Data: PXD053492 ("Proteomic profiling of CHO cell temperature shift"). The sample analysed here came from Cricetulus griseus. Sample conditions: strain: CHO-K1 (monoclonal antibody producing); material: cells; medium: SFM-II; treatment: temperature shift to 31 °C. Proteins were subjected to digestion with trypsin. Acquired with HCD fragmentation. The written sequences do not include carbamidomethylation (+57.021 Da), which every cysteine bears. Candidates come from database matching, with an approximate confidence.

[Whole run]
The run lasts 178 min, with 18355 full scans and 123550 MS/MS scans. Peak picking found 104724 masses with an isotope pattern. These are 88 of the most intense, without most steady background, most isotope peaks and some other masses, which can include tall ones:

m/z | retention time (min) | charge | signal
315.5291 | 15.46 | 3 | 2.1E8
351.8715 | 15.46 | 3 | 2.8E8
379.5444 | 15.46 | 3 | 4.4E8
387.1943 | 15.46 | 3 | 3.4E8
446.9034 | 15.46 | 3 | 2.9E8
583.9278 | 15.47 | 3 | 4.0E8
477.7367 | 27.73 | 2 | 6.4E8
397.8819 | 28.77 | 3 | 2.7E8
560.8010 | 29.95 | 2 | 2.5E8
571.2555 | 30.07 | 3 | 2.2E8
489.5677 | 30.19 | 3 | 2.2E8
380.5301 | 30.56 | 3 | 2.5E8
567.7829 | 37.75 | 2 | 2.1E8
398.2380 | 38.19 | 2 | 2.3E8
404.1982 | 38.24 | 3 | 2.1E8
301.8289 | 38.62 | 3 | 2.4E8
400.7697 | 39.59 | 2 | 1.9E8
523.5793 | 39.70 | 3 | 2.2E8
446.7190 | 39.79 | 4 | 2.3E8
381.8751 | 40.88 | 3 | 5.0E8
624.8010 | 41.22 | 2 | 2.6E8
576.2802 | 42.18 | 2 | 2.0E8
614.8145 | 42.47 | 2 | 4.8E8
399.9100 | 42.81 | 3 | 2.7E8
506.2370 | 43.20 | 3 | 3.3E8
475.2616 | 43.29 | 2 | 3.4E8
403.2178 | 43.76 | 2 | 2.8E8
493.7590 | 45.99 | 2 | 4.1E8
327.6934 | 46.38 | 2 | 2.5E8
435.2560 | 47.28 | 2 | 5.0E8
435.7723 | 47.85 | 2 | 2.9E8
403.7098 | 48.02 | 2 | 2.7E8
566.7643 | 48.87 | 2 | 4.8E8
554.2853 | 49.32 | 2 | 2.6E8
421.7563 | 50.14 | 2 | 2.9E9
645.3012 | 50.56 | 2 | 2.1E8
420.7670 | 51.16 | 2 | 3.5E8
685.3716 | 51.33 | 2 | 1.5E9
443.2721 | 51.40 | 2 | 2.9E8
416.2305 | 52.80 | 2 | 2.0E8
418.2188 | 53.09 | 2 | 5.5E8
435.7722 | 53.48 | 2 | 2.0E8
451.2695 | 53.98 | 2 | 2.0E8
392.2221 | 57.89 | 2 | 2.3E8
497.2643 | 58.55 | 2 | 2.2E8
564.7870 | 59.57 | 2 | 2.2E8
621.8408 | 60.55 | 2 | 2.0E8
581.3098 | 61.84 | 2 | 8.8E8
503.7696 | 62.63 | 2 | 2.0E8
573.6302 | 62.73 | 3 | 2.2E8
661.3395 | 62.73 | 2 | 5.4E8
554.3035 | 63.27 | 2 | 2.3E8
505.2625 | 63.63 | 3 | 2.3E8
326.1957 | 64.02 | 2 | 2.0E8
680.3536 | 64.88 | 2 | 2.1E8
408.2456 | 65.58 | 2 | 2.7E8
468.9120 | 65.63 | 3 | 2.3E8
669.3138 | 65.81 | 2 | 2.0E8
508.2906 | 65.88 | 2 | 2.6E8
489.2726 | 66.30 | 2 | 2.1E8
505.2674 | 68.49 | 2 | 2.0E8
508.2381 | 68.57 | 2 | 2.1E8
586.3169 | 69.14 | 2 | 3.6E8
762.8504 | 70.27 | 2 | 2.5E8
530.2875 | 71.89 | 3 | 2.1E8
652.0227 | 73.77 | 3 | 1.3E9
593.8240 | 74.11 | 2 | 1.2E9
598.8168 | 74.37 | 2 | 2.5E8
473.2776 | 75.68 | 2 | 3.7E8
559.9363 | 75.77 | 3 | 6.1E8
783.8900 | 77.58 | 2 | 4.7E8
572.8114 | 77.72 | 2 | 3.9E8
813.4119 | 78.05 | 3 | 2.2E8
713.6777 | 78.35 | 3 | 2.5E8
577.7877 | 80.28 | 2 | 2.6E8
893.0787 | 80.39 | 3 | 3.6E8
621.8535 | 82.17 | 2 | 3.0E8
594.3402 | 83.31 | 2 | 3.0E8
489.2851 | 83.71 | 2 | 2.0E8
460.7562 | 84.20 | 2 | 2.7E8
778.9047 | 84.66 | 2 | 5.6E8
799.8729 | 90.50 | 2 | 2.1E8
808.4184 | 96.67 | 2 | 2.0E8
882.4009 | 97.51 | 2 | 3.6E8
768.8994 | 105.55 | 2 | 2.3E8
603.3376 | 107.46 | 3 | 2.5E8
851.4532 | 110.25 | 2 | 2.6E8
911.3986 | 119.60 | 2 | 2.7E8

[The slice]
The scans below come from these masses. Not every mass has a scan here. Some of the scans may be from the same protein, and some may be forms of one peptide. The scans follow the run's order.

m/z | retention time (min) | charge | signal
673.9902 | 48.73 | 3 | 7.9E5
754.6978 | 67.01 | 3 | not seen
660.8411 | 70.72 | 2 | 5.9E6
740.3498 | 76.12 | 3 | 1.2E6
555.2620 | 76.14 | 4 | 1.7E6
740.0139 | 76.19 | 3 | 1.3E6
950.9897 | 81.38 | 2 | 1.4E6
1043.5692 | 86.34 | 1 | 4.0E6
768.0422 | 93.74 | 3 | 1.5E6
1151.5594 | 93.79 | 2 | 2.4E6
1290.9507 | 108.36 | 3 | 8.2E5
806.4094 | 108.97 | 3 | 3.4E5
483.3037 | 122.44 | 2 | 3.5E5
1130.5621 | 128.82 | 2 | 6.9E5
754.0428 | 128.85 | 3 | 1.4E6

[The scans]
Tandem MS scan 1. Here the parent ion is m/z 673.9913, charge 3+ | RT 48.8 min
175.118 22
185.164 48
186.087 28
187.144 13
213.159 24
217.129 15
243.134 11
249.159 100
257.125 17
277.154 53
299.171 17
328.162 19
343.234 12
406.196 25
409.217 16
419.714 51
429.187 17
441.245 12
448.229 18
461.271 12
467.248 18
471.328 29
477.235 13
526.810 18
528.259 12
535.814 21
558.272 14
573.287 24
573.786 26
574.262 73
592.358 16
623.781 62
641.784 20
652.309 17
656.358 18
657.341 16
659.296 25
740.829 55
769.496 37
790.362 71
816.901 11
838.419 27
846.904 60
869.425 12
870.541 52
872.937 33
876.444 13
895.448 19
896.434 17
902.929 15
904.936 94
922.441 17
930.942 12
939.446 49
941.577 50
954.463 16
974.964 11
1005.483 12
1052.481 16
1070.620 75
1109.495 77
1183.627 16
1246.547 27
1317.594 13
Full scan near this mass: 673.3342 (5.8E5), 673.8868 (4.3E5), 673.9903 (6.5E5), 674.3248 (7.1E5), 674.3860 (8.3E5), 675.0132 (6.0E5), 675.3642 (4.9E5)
Possible peptides:
#1 AAGQLVYAHGGGGTQQDSFR [secure, 99%]
From: Chondroitin sulfate proteoglycan 4 (Cspg4, A0A9J7JMH9)
Assignments:
175.118 22 y1
185.164 48 none
186.087 28 none
187.144 13 none
213.159 24 none
217.129 15 none
243.134 11 none
249.159 100 none
257.125 17 int. AGQ
277.154 53 none
299.171 17 int. GQL
328.162 19 b4
343.234 12 none
406.196 25 none
409.217 16 y3
419.714 51 none
429.187 17 int. YAHG
441.245 12 b5
448.229 18 none
461.271 12 none
467.248 18 none
471.328 29 none
477.235 13 none
526.810 18 none
528.259 12 none
535.814 21 none
558.272 14 none
573.287 24 none
573.786 26 none
574.262 73 none
592.358 16 none
623.781 62 y12^2
641.784 20 none
652.309 17 y5
656.358 18 none
657.341 16 none
659.296 25 y13^2
740.829 55 y14^2
769.496 37 none
790.362 71 y15^2
816.901 11 none
838.419 27 none
846.904 60 y16^2
869.425 12 none
870.541 52 none
872.937 33 none
876.444 13 none
895.448 19 none
896.434 17 none
902.929 15 none
904.936 94 none
922.441 17 none
930.942 12 y18-17^2
939.446 49 y18^2
941.577 50 none
954.463 16 none
974.964 11 y19^2
1005.483 12 none
1052.481 16 y10
1070.620 75 none
1109.495 77 y11
1183.627 16 none
1246.547 27 y12
1317.594 13 y13

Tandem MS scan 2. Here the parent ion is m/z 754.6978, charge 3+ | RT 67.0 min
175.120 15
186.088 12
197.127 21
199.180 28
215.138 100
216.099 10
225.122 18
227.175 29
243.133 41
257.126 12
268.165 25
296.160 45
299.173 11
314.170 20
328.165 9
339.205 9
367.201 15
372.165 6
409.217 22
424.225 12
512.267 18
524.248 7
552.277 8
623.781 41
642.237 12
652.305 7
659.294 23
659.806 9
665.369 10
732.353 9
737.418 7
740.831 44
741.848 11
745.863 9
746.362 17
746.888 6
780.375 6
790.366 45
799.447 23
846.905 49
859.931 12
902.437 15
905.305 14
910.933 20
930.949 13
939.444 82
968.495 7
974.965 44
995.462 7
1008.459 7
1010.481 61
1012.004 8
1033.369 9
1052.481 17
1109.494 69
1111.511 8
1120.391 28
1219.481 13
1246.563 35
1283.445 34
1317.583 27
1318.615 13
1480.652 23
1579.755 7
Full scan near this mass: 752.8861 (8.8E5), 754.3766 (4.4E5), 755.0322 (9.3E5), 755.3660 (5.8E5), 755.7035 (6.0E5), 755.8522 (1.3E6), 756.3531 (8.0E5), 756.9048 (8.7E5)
Compared with scan 1, this peptide measures about 242.12 Da heavier. The peaks in common include that scan's y12^2, y13, y13^2, y14^2, y15^2, y16^2, y18^2 and y19^2.
Possible peptides:
#1 ELAAGQLVYAHGGGGTQQDSFR [secure, 99%]
From: Chondroitin sulfate proteoglycan 4 (Cspg4, A0A9J7JMH9)
Assignments:
175.120 15 y1
186.088 12 int. GQ
197.127 21 none
199.180 28 none
215.138 100 a2
216.099 10 int. GGT
225.122 18 b2-18
227.175 29 none
243.133 41 b2
257.126 12 int. QQ
268.165 25 none
296.160 45 b3-18
299.173 11 int. GQL
314.170 20 b3
328.165 9 none
339.205 9 none
367.201 15 b4-18
372.165 6 int. YAH
409.217 22 y3
424.225 12 b5-18
512.267 18 none
524.248 7 y4
552.277 8 b6-18
623.781 41 y12^2
642.237 12 none
652.305 7 y5
659.294 23 y13^2
659.806 9 none
665.369 10 b7-18
732.353 9 none
737.418 7 none
740.831 44 y14^2
741.848 11 none
745.863 9 none
746.362 17 none
746.888 6 none
780.375 6 y6
790.366 45 y15^2
799.447 23 none
846.905 49 y16^2
859.931 12 none
902.437 15 y17-17^2
905.305 14 none
910.933 20 y17^2
930.949 13 y18-17^2
939.444 82 y18^2
968.495 7 none
974.965 44 y19^2
995.462 7 y9
1008.459 7 none
1010.481 61 y20^2
1012.004 8 none
1033.369 9 none
1052.481 17 y10
1109.494 69 y11
1111.511 8 none
1120.391 28 none
1219.481 13 none
1246.563 35 y12
1283.445 34 none
1317.583 27 y13
1318.615 13 none
1480.652 23 y14
1579.755 7 none

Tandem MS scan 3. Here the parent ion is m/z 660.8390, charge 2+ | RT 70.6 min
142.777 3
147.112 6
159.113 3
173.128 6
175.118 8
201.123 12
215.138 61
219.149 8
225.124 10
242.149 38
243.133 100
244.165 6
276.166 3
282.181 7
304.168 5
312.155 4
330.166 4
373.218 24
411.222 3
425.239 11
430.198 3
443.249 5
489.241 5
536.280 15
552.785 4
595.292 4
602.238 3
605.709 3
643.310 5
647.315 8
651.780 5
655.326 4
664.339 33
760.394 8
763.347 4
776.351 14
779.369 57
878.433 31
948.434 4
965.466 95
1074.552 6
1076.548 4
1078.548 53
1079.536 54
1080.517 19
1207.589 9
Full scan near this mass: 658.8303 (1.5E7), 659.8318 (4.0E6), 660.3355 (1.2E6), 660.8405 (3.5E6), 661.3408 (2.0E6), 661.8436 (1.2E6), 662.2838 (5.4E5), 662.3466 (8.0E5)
Possible peptides:
#1 LEISVDQYPTR [secure, 99%]
From: Chondroitin sulfate proteoglycan 4 (Cspg4, A0A9J7JMH9)
Assignments:
142.777 3 none
147.112 6 none
159.113 3 none
173.128 6 int. IS-28
175.118 8 y1
201.123 12 int. IS
215.138 61 a2
219.149 8 none
225.124 10 b2-18
242.149 38 none
243.133 100 b2
244.165 6 none
276.166 3 y2
282.181 7 none
304.168 5 none
312.155 4 int. EIS-18
330.166 4 int. EIS
373.218 24 y3
411.222 3 none
425.239 11 b4-18
430.198 3 none
443.249 5 b4
489.241 5 none
536.280 15 y4
552.785 4 none
595.292 4 y10-18^2
602.238 3 none
605.709 3 none
643.310 5 none
647.315 8 y5-17
651.780 5 none
655.326 4 none
664.339 33 y5
760.394 8 none
763.347 4 none
776.351 14 none
779.369 57 y6
878.433 31 y7
948.434 4 y8-17
965.466 95 y8
1074.552 6 none
1076.548 4 none
1078.548 53 y9
1079.536 54 none
1080.517 19 none
1207.589 9 y10

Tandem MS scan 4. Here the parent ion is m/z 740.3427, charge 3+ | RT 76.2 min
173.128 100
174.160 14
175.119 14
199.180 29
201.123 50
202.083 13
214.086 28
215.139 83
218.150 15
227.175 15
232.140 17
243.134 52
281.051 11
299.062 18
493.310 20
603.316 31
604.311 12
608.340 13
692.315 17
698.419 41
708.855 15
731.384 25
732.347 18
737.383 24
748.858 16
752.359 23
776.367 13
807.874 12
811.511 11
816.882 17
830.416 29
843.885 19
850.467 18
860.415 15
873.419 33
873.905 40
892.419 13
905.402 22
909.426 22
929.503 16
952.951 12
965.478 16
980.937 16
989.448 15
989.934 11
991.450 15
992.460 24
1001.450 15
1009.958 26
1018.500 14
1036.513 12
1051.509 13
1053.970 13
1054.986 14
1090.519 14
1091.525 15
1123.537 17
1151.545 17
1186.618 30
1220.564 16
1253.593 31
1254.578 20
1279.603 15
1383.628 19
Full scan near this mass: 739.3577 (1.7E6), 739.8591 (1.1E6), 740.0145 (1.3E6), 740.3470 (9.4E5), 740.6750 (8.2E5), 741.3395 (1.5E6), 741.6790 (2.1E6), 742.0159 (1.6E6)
Possible peptides:
#1 SLNSASYLYEVMEQ[+0.9840]PHHGR [uncertain, 45%]
From: Chondroitin sulfate proteoglycan 4 (Cspg4, A0A9J7JMH9), if the peptide is right
Assignments:
173.128 100 a2
174.160 14 none
175.119 14 y1
199.180 29 none
201.123 50 b2
202.083 13 none
214.086 28 none
215.139 83 none
218.150 15 none
227.175 15 none
232.140 17 y2
243.134 52 none
281.051 11 none
299.062 18 none
493.310 20 none
603.316 31 y5
604.311 12 none
608.340 13 none
692.315 17 y11^2
698.419 41 none
708.855 15 none
731.384 25 none
732.347 18 y6
737.383 24 none
748.858 16 y12^2
752.359 23 none
776.367 13 none
807.874 12 none
811.511 11 none
816.882 17 none
830.416 29 none
843.885 19 none
850.467 18 none
860.415 15 none
873.419 33 none
873.905 40 y14^2
892.419 13 none
905.402 22 none
909.426 22 y15^2
929.503 16 none
952.951 12 y16^2
965.478 16 none
980.937 16 none
989.448 15 none
989.934 11 none
991.450 15 none
992.460 24 y8
1001.450 15 y17-17^2
1009.958 26 y17^2
1018.500 14 none
1036.513 12 none
1051.509 13 none
1053.970 13 none
1054.986 14 none
1090.519 14 none
1091.525 15 y9
1123.537 17 none
1151.545 17 none
1186.618 30 none
1220.564 16 y10
1253.593 31 none
1254.578 20 none
1279.603 15 none
1383.628 19 y11

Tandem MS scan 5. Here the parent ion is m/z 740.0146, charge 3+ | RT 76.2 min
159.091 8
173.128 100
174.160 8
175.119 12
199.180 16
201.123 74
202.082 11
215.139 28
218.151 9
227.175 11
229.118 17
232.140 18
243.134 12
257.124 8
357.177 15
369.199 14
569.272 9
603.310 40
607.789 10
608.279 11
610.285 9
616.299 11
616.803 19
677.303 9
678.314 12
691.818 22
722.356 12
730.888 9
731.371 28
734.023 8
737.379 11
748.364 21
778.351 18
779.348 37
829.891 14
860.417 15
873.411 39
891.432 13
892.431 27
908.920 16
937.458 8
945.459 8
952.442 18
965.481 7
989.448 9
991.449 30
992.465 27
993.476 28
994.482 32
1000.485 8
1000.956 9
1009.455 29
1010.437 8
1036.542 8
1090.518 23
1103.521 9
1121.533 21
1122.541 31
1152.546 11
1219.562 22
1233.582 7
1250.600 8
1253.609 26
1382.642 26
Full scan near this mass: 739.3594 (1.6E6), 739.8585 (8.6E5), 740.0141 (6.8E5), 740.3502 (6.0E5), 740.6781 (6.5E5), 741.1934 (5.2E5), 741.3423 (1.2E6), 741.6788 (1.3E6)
Possible peptides:
#1 SLNSASYLYEVMEQPHHGR [secure, 99%]
From: Chondroitin sulfate proteoglycan 4 (Cspg4, A0A9J7JMH9)
Assignments:
159.091 8 none
173.128 100 a2
174.160 8 none
175.119 12 y1
199.180 16 none
201.123 74 b2
202.082 11 int. NS
215.139 28 none
218.151 9 none
227.175 11 none
229.118 17 none
232.140 18 y2
243.134 12 none
257.124 8 none
357.177 15 none
369.199 14 y3
569.272 9 none
603.310 40 y5
607.789 10 none
608.279 11 none
610.285 9 y10^2
616.299 11 none
616.803 19 none
677.303 9 none
678.314 12 none
691.818 22 y11^2
722.356 12 none
730.888 9 none
731.371 28 y6
734.023 8 none
737.379 11 none
748.364 21 y12^2
778.351 18 none
779.348 37 none
829.891 14 y13^2
860.417 15 y7
873.411 39 y14^2
891.432 13 none
892.431 27 none
908.920 16 y15^2
937.458 8 none
945.459 8 none
952.442 18 y16^2
965.481 7 none
989.448 9 none
991.449 30 y8
992.465 27 none
993.476 28 none
994.482 32 none
1000.485 8 none
1000.956 9 y17-17^2
1009.455 29 y17^2
1010.437 8 none
1036.542 8 none
1090.518 23 y9
1103.521 9 none
1121.533 21 none
1122.541 31 none
1152.546 11 none
1219.562 22 y10
1233.582 7 none
1250.600 8 none
1253.609 26 none
1382.642 26 y11
Probable co-eluting peptide: DIQQTLTQNMER, charge 2, m/z 738.86; its peaks: 229.118 (b2); 357.177 (b3); 677.303 (y5); 778.351 (y6); 891.432 (y7)

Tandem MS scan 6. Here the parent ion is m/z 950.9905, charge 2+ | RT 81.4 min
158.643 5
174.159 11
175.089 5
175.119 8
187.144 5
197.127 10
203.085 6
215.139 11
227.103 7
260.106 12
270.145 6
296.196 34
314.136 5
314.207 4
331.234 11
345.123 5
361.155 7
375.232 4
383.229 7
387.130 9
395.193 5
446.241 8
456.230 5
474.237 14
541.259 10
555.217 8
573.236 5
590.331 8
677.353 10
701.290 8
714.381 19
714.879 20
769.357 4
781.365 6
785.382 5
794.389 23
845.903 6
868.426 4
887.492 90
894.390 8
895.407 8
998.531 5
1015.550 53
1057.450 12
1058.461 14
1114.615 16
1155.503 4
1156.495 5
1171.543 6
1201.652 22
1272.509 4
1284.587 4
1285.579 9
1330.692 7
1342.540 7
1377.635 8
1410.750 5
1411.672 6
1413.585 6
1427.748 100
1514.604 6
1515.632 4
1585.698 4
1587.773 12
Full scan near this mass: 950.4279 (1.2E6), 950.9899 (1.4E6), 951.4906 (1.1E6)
Possible peptides:
#1 LTVCPESVQPLSSQSLR [secure, 99%]
From: Chondroitin sulfate proteoglycan 4 (Cspg4, A0A9J7JMH9)
Assignments:
158.643 5 none
174.159 11 none
175.089 5 none
175.119 8 y1
187.144 5 a2
197.127 10 b2-18
203.085 6 none
215.139 11 b2
227.103 7 int. PE
260.106 12 int. VC
270.145 6 none
296.196 34 b3-18
314.136 5 int. PES
314.207 4 b3
331.234 11 none
345.123 5 none
361.155 7 int. TVC
375.232 4 y3
383.229 7 none
387.130 9 int. CPE
395.193 5 none
446.241 8 a4
456.230 5 b4-18
474.237 14 b4
541.259 10 int. PESVQ
555.217 8 none
573.236 5 none
590.331 8 y5
677.353 10 y6
701.290 8 none
714.381 19 y13^2
714.879 20 y13^2 M+1
769.357 4 b7-18
781.365 6 none
785.382 5 y14-18^2
794.389 23 y14^2
845.903 6 none
868.426 4 b8-18
887.492 90 y8
894.390 8 none
895.407 8 none
998.531 5 y9-17
1015.550 53 y9
1057.450 12 none
1058.461 14 none
1114.615 16 y10
1155.503 4 none
1156.495 5 none
1171.543 6 none
1201.652 22 y11
1272.509 4 none
1284.587 4 none
1285.579 9 none
1330.692 7 y12
1342.540 7 none
1377.635 8 none
1410.750 5 none
1411.672 6 none
1413.585 6 none
1427.748 100 y13
1514.604 6 none
1515.632 4 none
1585.698 4 none
1587.773 12 y14

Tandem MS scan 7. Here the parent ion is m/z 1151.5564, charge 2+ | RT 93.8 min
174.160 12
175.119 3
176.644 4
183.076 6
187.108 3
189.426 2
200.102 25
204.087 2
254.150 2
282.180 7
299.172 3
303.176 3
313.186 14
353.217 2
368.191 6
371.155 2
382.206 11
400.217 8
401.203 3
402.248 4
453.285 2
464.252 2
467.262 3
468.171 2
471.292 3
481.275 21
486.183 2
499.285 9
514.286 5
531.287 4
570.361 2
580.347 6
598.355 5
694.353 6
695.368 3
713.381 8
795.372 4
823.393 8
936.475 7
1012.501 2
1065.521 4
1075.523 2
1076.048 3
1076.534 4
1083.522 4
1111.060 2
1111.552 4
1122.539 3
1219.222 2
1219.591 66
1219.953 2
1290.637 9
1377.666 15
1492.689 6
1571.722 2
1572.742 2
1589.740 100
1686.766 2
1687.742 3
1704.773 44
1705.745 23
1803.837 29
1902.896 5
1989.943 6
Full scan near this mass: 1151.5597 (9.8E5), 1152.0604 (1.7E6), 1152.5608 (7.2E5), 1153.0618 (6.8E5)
Possible peptides:
#1 AQLSVVDPDSAPGEIEYEVQR [secure, 99%]
From: Chondroitin sulfate proteoglycan 4 (Cspg4, A0A9J7JMH9)
Assignments:
174.160 12 none
175.119 3 y1
176.644 4 none
183.076 6 b2-17
187.108 3 int. SV
189.426 2 none
200.102 25 b2
204.087 2 none
254.150 2 none
282.180 7 none
299.172 3 none
303.176 3 y2
313.186 14 b3
353.217 2 none
368.191 6 none
371.155 2 int. PDSA
382.206 11 b4-18
400.217 8 b4
401.203 3 int. SVVD
402.248 4 y3
453.285 2 none
464.252 2 none
467.262 3 none
468.171 2 none
471.292 3 a5
481.275 21 b5-18
486.183 2 none
499.285 9 b5
514.286 5 none
531.287 4 y4
570.361 2 a6
580.347 6 b6-18
598.355 5 b6
694.353 6 y5
695.368 3 b7-18
713.381 8 b7
795.372 4 y14^2
823.393 8 y6
936.475 7 y7
1012.501 2 b10
1065.521 4 y8
1075.523 2 none
1076.048 3 none
1076.534 4 none
1083.522 4 b11
1111.060 2 none
1111.552 4 none
1122.539 3 y9
1219.222 2 none
1219.591 66 y10
1219.953 2 none
1290.637 9 y11
1377.666 15 y12
1492.689 6 y13
1571.722 2 y14-18
1572.742 2 none
1589.740 100 y14
1686.766 2 y15-18
1687.742 3 y15-17
1704.773 44 y15
1705.745 23 none
1803.837 29 y16
1902.896 5 y17
1989.943 6 y18

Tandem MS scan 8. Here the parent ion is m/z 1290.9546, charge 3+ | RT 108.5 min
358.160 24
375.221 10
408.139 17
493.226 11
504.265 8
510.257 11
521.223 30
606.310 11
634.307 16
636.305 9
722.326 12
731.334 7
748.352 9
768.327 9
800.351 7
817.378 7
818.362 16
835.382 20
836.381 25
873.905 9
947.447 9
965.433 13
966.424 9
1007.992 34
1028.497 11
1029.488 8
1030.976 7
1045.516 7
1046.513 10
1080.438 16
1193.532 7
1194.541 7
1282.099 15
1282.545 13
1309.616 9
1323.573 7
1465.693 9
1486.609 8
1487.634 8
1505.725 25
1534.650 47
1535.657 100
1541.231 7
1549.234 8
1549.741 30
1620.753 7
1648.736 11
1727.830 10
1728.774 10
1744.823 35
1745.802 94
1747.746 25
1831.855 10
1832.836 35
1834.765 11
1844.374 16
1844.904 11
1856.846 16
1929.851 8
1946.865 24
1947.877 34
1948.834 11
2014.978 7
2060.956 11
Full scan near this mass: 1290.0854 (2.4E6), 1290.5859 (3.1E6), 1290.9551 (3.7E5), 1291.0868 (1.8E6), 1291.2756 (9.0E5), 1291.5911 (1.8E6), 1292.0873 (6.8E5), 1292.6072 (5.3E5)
Possible peptides:
#1 SPPSAGYLVMVSHGASADEPPSLDPVQSFSQEAVNSGR [uncertain, 60%]
From: Chondroitin sulfate proteoglycan 4 (Cspg4, A0A9J7JMH9), if the peptide is right
Assignments:
358.160 24 none
375.221 10 none
408.139 17 none
493.226 11 none
504.265 8 none
510.257 11 none
521.223 30 none
606.310 11 none
634.307 16 none
636.305 9 none
722.326 12 none
731.334 7 none
748.352 9 none
768.327 9 none
800.351 7 none
817.378 7 none
818.362 16 none
835.382 20 none
836.381 25 none
873.905 9 none
947.447 9 y9
965.433 13 none
966.424 9 none
1007.992 34 y19^2
1028.497 11 none
1029.488 8 none
1030.976 7 none
1045.516 7 none
1046.513 10 none
1080.438 16 none
1193.532 7 none
1194.541 7 none
1282.099 15 none
1282.545 13 none
1309.616 9 y12
1323.573 7 none
1465.693 9 none
1486.609 8 none
1487.634 8 none
1505.725 25 y14
1534.650 47 none
1535.657 100 none
1541.231 7 y30-17^2
1549.234 8 none
1549.741 30 y30^2
1620.753 7 y15
1648.736 11 none
1727.830 10 b18
1728.774 10 none
1744.823 35 none
1745.802 94 none
1747.746 25 none
1831.855 10 none
1832.836 35 none
1834.765 11 none
1844.374 16 none
1844.904 11 none
1856.846 16 b19
1929.851 8 none
1946.865 24 none
1947.877 34 none
1948.834 11 none
2014.978 7 y19
2060.956 11 none
Probable co-eluting peptide: LDEYLNSPLPDEIDENSMEDIK, charge 2, m/z 1290.09; its peaks: 358.160 (b3); 375.221 (y3); 504.265 (y4); 521.223 (b4); 634.307 (b5); 748.352 (b6); 835.382 (b7); 836.381 (y7); 1045.516 (b9); 1193.532 (y10); 1534.650 (y13)

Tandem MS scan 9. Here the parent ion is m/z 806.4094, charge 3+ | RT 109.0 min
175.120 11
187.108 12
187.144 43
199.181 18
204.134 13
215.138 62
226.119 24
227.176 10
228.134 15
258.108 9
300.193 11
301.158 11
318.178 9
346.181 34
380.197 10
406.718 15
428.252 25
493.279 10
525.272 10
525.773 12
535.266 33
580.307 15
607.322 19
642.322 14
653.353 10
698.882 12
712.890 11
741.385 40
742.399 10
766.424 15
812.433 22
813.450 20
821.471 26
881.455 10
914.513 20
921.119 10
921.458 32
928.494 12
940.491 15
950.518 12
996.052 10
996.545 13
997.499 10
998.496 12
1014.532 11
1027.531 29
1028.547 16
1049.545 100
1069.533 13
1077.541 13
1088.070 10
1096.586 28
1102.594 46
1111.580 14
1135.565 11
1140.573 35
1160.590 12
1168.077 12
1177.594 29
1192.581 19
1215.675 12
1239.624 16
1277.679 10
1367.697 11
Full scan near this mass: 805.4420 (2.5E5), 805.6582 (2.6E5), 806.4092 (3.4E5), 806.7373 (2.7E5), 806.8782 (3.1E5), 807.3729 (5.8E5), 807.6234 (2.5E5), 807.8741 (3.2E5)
Possible peptides:
#1 RDQLEVAQEAVQPADIMFSLR as its M+1 isotope [secure, 98%]
From: Chondroitin sulfate proteoglycan 4 (Cspg4, A0A9J7JMH9)
Assignments:
175.120 11 y1
187.108 12 none
187.144 43 none
199.181 18 none
204.134 13 none
215.138 62 none
226.119 24 none
227.176 10 none
228.134 15 none
258.108 9 none
300.193 11 none
301.158 11 none
318.178 9 none
346.181 34 none
380.197 10 none
406.718 15 b7^2
428.252 25 none
493.279 10 none
525.272 10 y9^2
525.773 12 y9^2 M+1
535.266 33 b9^2
580.307 15 y10-18^2
607.322 19 none
642.322 14 b5
653.353 10 y5
698.882 12 none
712.890 11 none
741.385 40 b6
742.399 10 none
766.424 15 y6
812.433 22 b7
813.450 20 none
821.471 26 none
881.455 10 y7
914.513 20 none
921.119 10 none
921.458 32 none
928.494 12 none
940.491 15 b8
950.518 12 none
996.052 10 none
996.545 13 none
997.499 10 none
998.496 12 none
1014.532 11 none
1027.531 29 none
1028.547 16 none
1049.545 100 y9
1069.533 13 b9
1077.541 13 none
1088.070 10 none
1096.586 28 none
1102.594 46 none
1111.580 14 none
1135.565 11 none
1140.573 35 b10
1160.590 12 y10-17
1168.077 12 none
1177.594 29 y10
1192.581 19 none
1215.675 12 none
1239.624 16 b11
1277.679 10 none
1367.697 11 b12

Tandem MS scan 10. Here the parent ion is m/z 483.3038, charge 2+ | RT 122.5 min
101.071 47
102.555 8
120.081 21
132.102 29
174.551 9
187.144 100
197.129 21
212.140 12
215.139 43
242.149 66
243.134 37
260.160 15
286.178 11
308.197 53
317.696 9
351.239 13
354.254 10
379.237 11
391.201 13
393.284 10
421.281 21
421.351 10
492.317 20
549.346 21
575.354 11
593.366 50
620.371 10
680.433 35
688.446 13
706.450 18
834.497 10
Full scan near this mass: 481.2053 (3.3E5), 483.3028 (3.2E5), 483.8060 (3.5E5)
Possible peptides:
#1 TLAPPLLQI [secure, 99%]
From: Chondroitin sulfate proteoglycan 4 (Cspg4, A0A9J7JMH9)
Assignments:
101.071 47 immonium Q
102.555 8 none
120.081 21 none
132.102 29 y1
174.551 9 none
187.144 100 a2
197.129 21 b2-18
212.140 12 none
215.139 43 b2
242.149 66 y2-18
243.134 37 y2-17
260.160 15 y2
286.178 11 b3
308.197 53 int. PPL
317.696 9 none
351.239 13 none
354.254 10 none
379.237 11 int. LAPP
391.201 13 none
393.284 10 none
421.281 21 int. PPLL
421.351 10 none
492.317 20 none
549.346 21 none
575.354 11 b6-18
593.366 50 b6
620.371 10 none
680.433 35 y6
688.446 13 b7-18
706.450 18 b7
834.497 10 none

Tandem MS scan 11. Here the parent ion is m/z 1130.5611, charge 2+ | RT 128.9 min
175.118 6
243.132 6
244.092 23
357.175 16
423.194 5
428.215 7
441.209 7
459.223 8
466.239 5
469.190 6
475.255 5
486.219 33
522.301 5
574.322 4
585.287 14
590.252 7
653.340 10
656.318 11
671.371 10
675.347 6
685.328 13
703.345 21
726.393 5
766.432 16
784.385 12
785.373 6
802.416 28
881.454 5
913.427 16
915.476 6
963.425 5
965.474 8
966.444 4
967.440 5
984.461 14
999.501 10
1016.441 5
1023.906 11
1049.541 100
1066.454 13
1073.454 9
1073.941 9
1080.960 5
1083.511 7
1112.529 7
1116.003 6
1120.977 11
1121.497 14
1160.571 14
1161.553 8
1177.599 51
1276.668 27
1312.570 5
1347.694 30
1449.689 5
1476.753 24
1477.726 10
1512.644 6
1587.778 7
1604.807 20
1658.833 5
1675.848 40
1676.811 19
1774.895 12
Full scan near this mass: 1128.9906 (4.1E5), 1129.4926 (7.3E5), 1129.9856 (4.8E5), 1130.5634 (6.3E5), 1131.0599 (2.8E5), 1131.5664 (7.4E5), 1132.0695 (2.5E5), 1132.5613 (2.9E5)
Possible peptides:
#1 DQLEVAQEAVQPADIMFSLR [secure, 99%]
From: Chondroitin sulfate proteoglycan 4 (Cspg4, A0A9J7JMH9)
Assignments:
175.118 6 y1
243.132 6 int. LE
244.092 23 b2
357.175 16 b3
423.194 5 none
428.215 7 int. EVAQ
441.209 7 none
459.223 8 none
466.239 5 none
469.190 6 b4-17
475.255 5 none
486.219 33 b4
522.301 5 y4
574.322 4 none
585.287 14 b5
590.252 7 none
653.340 10 y5
656.318 11 b6
671.371 10 none
675.347 6 none
685.328 13 none
703.345 21 none
726.393 5 none
766.432 16 y6
784.385 12 b7
785.373 6 none
802.416 28 none
881.454 5 y7
913.427 16 b8
915.476 6 none
963.425 5 none
965.474 8 none
966.444 4 b9-18
967.440 5 b9-17
984.461 14 b9
999.501 10 none
1016.441 5 none
1023.906 11 none
1049.541 100 y9
1066.454 13 none
1073.454 9 none
1073.941 9 none
1080.960 5 none
1083.511 7 b10
1112.529 7 none
1116.003 6 none
1120.977 11 none
1121.497 14 none
1160.571 14 y10-17
1161.553 8 none
1177.599 51 y10
1276.668 27 y11
1312.570 5 none
1347.694 30 y12
1449.689 5 none
1476.753 24 y13
1477.726 10 none
1512.644 6 none
1587.778 7 y14-17
1604.807 20 y14
1658.833 5 y15-17
1675.848 40 y15
1676.811 19 none
1774.895 12 y16

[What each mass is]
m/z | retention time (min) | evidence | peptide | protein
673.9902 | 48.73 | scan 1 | AAGQLVYAHGGGGTQQDSFR | Cspg4
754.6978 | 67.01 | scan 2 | ELAAGQLVYAHGGGGTQQDSFR | Cspg4
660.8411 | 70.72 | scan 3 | LEISVDQYPTR | Cspg4
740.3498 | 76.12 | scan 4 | SLNSASYLYEVMEQ[+0.9840]PHHGR (only a guess) | Cspg4, if the peptide is right
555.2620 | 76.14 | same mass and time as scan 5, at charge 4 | SLNSASYLYEVMEQPHHGR | Cspg4
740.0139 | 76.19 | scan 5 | SLNSASYLYEVMEQPHHGR | Cspg4
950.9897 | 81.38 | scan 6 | LTVCPESVQPLSSQSLR | Cspg4
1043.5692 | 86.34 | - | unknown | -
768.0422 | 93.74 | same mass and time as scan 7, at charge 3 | AQLSVVDPDSAPGEIEYEVQR | Cspg4
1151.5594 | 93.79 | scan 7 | AQLSVVDPDSAPGEIEYEVQR | Cspg4
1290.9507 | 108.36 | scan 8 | SPPSAGYLVMVSHGASADEPPSLDPVQSFSQEAVNSGR (uncertain) | Cspg4, if the peptide is right
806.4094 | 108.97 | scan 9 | RDQLEVAQEAVQPADIMFSLR as its M+1 isotope | Cspg4
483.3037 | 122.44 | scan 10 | TLAPPLLQI | Cspg4
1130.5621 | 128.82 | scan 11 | DQLEVAQEAVQPADIMFSLR | Cspg4
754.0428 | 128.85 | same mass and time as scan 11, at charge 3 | DQLEVAQEAVQPADIMFSLR | Cspg4

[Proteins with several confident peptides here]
- Scans 1, 2, 3, 5, 6, 7, 9, 10 and 11: 9 peptides of Chondroitin sulfate proteoglycan 4 (Cspg4, A0A9J7JMH9). These scans cover residues 296-306, 927-945, 1260-1280, 1375-1383, 1591-1607, 1779-1800 and 1855-1875 of its 2323 residues. Scans 4 and 8 may belong here too.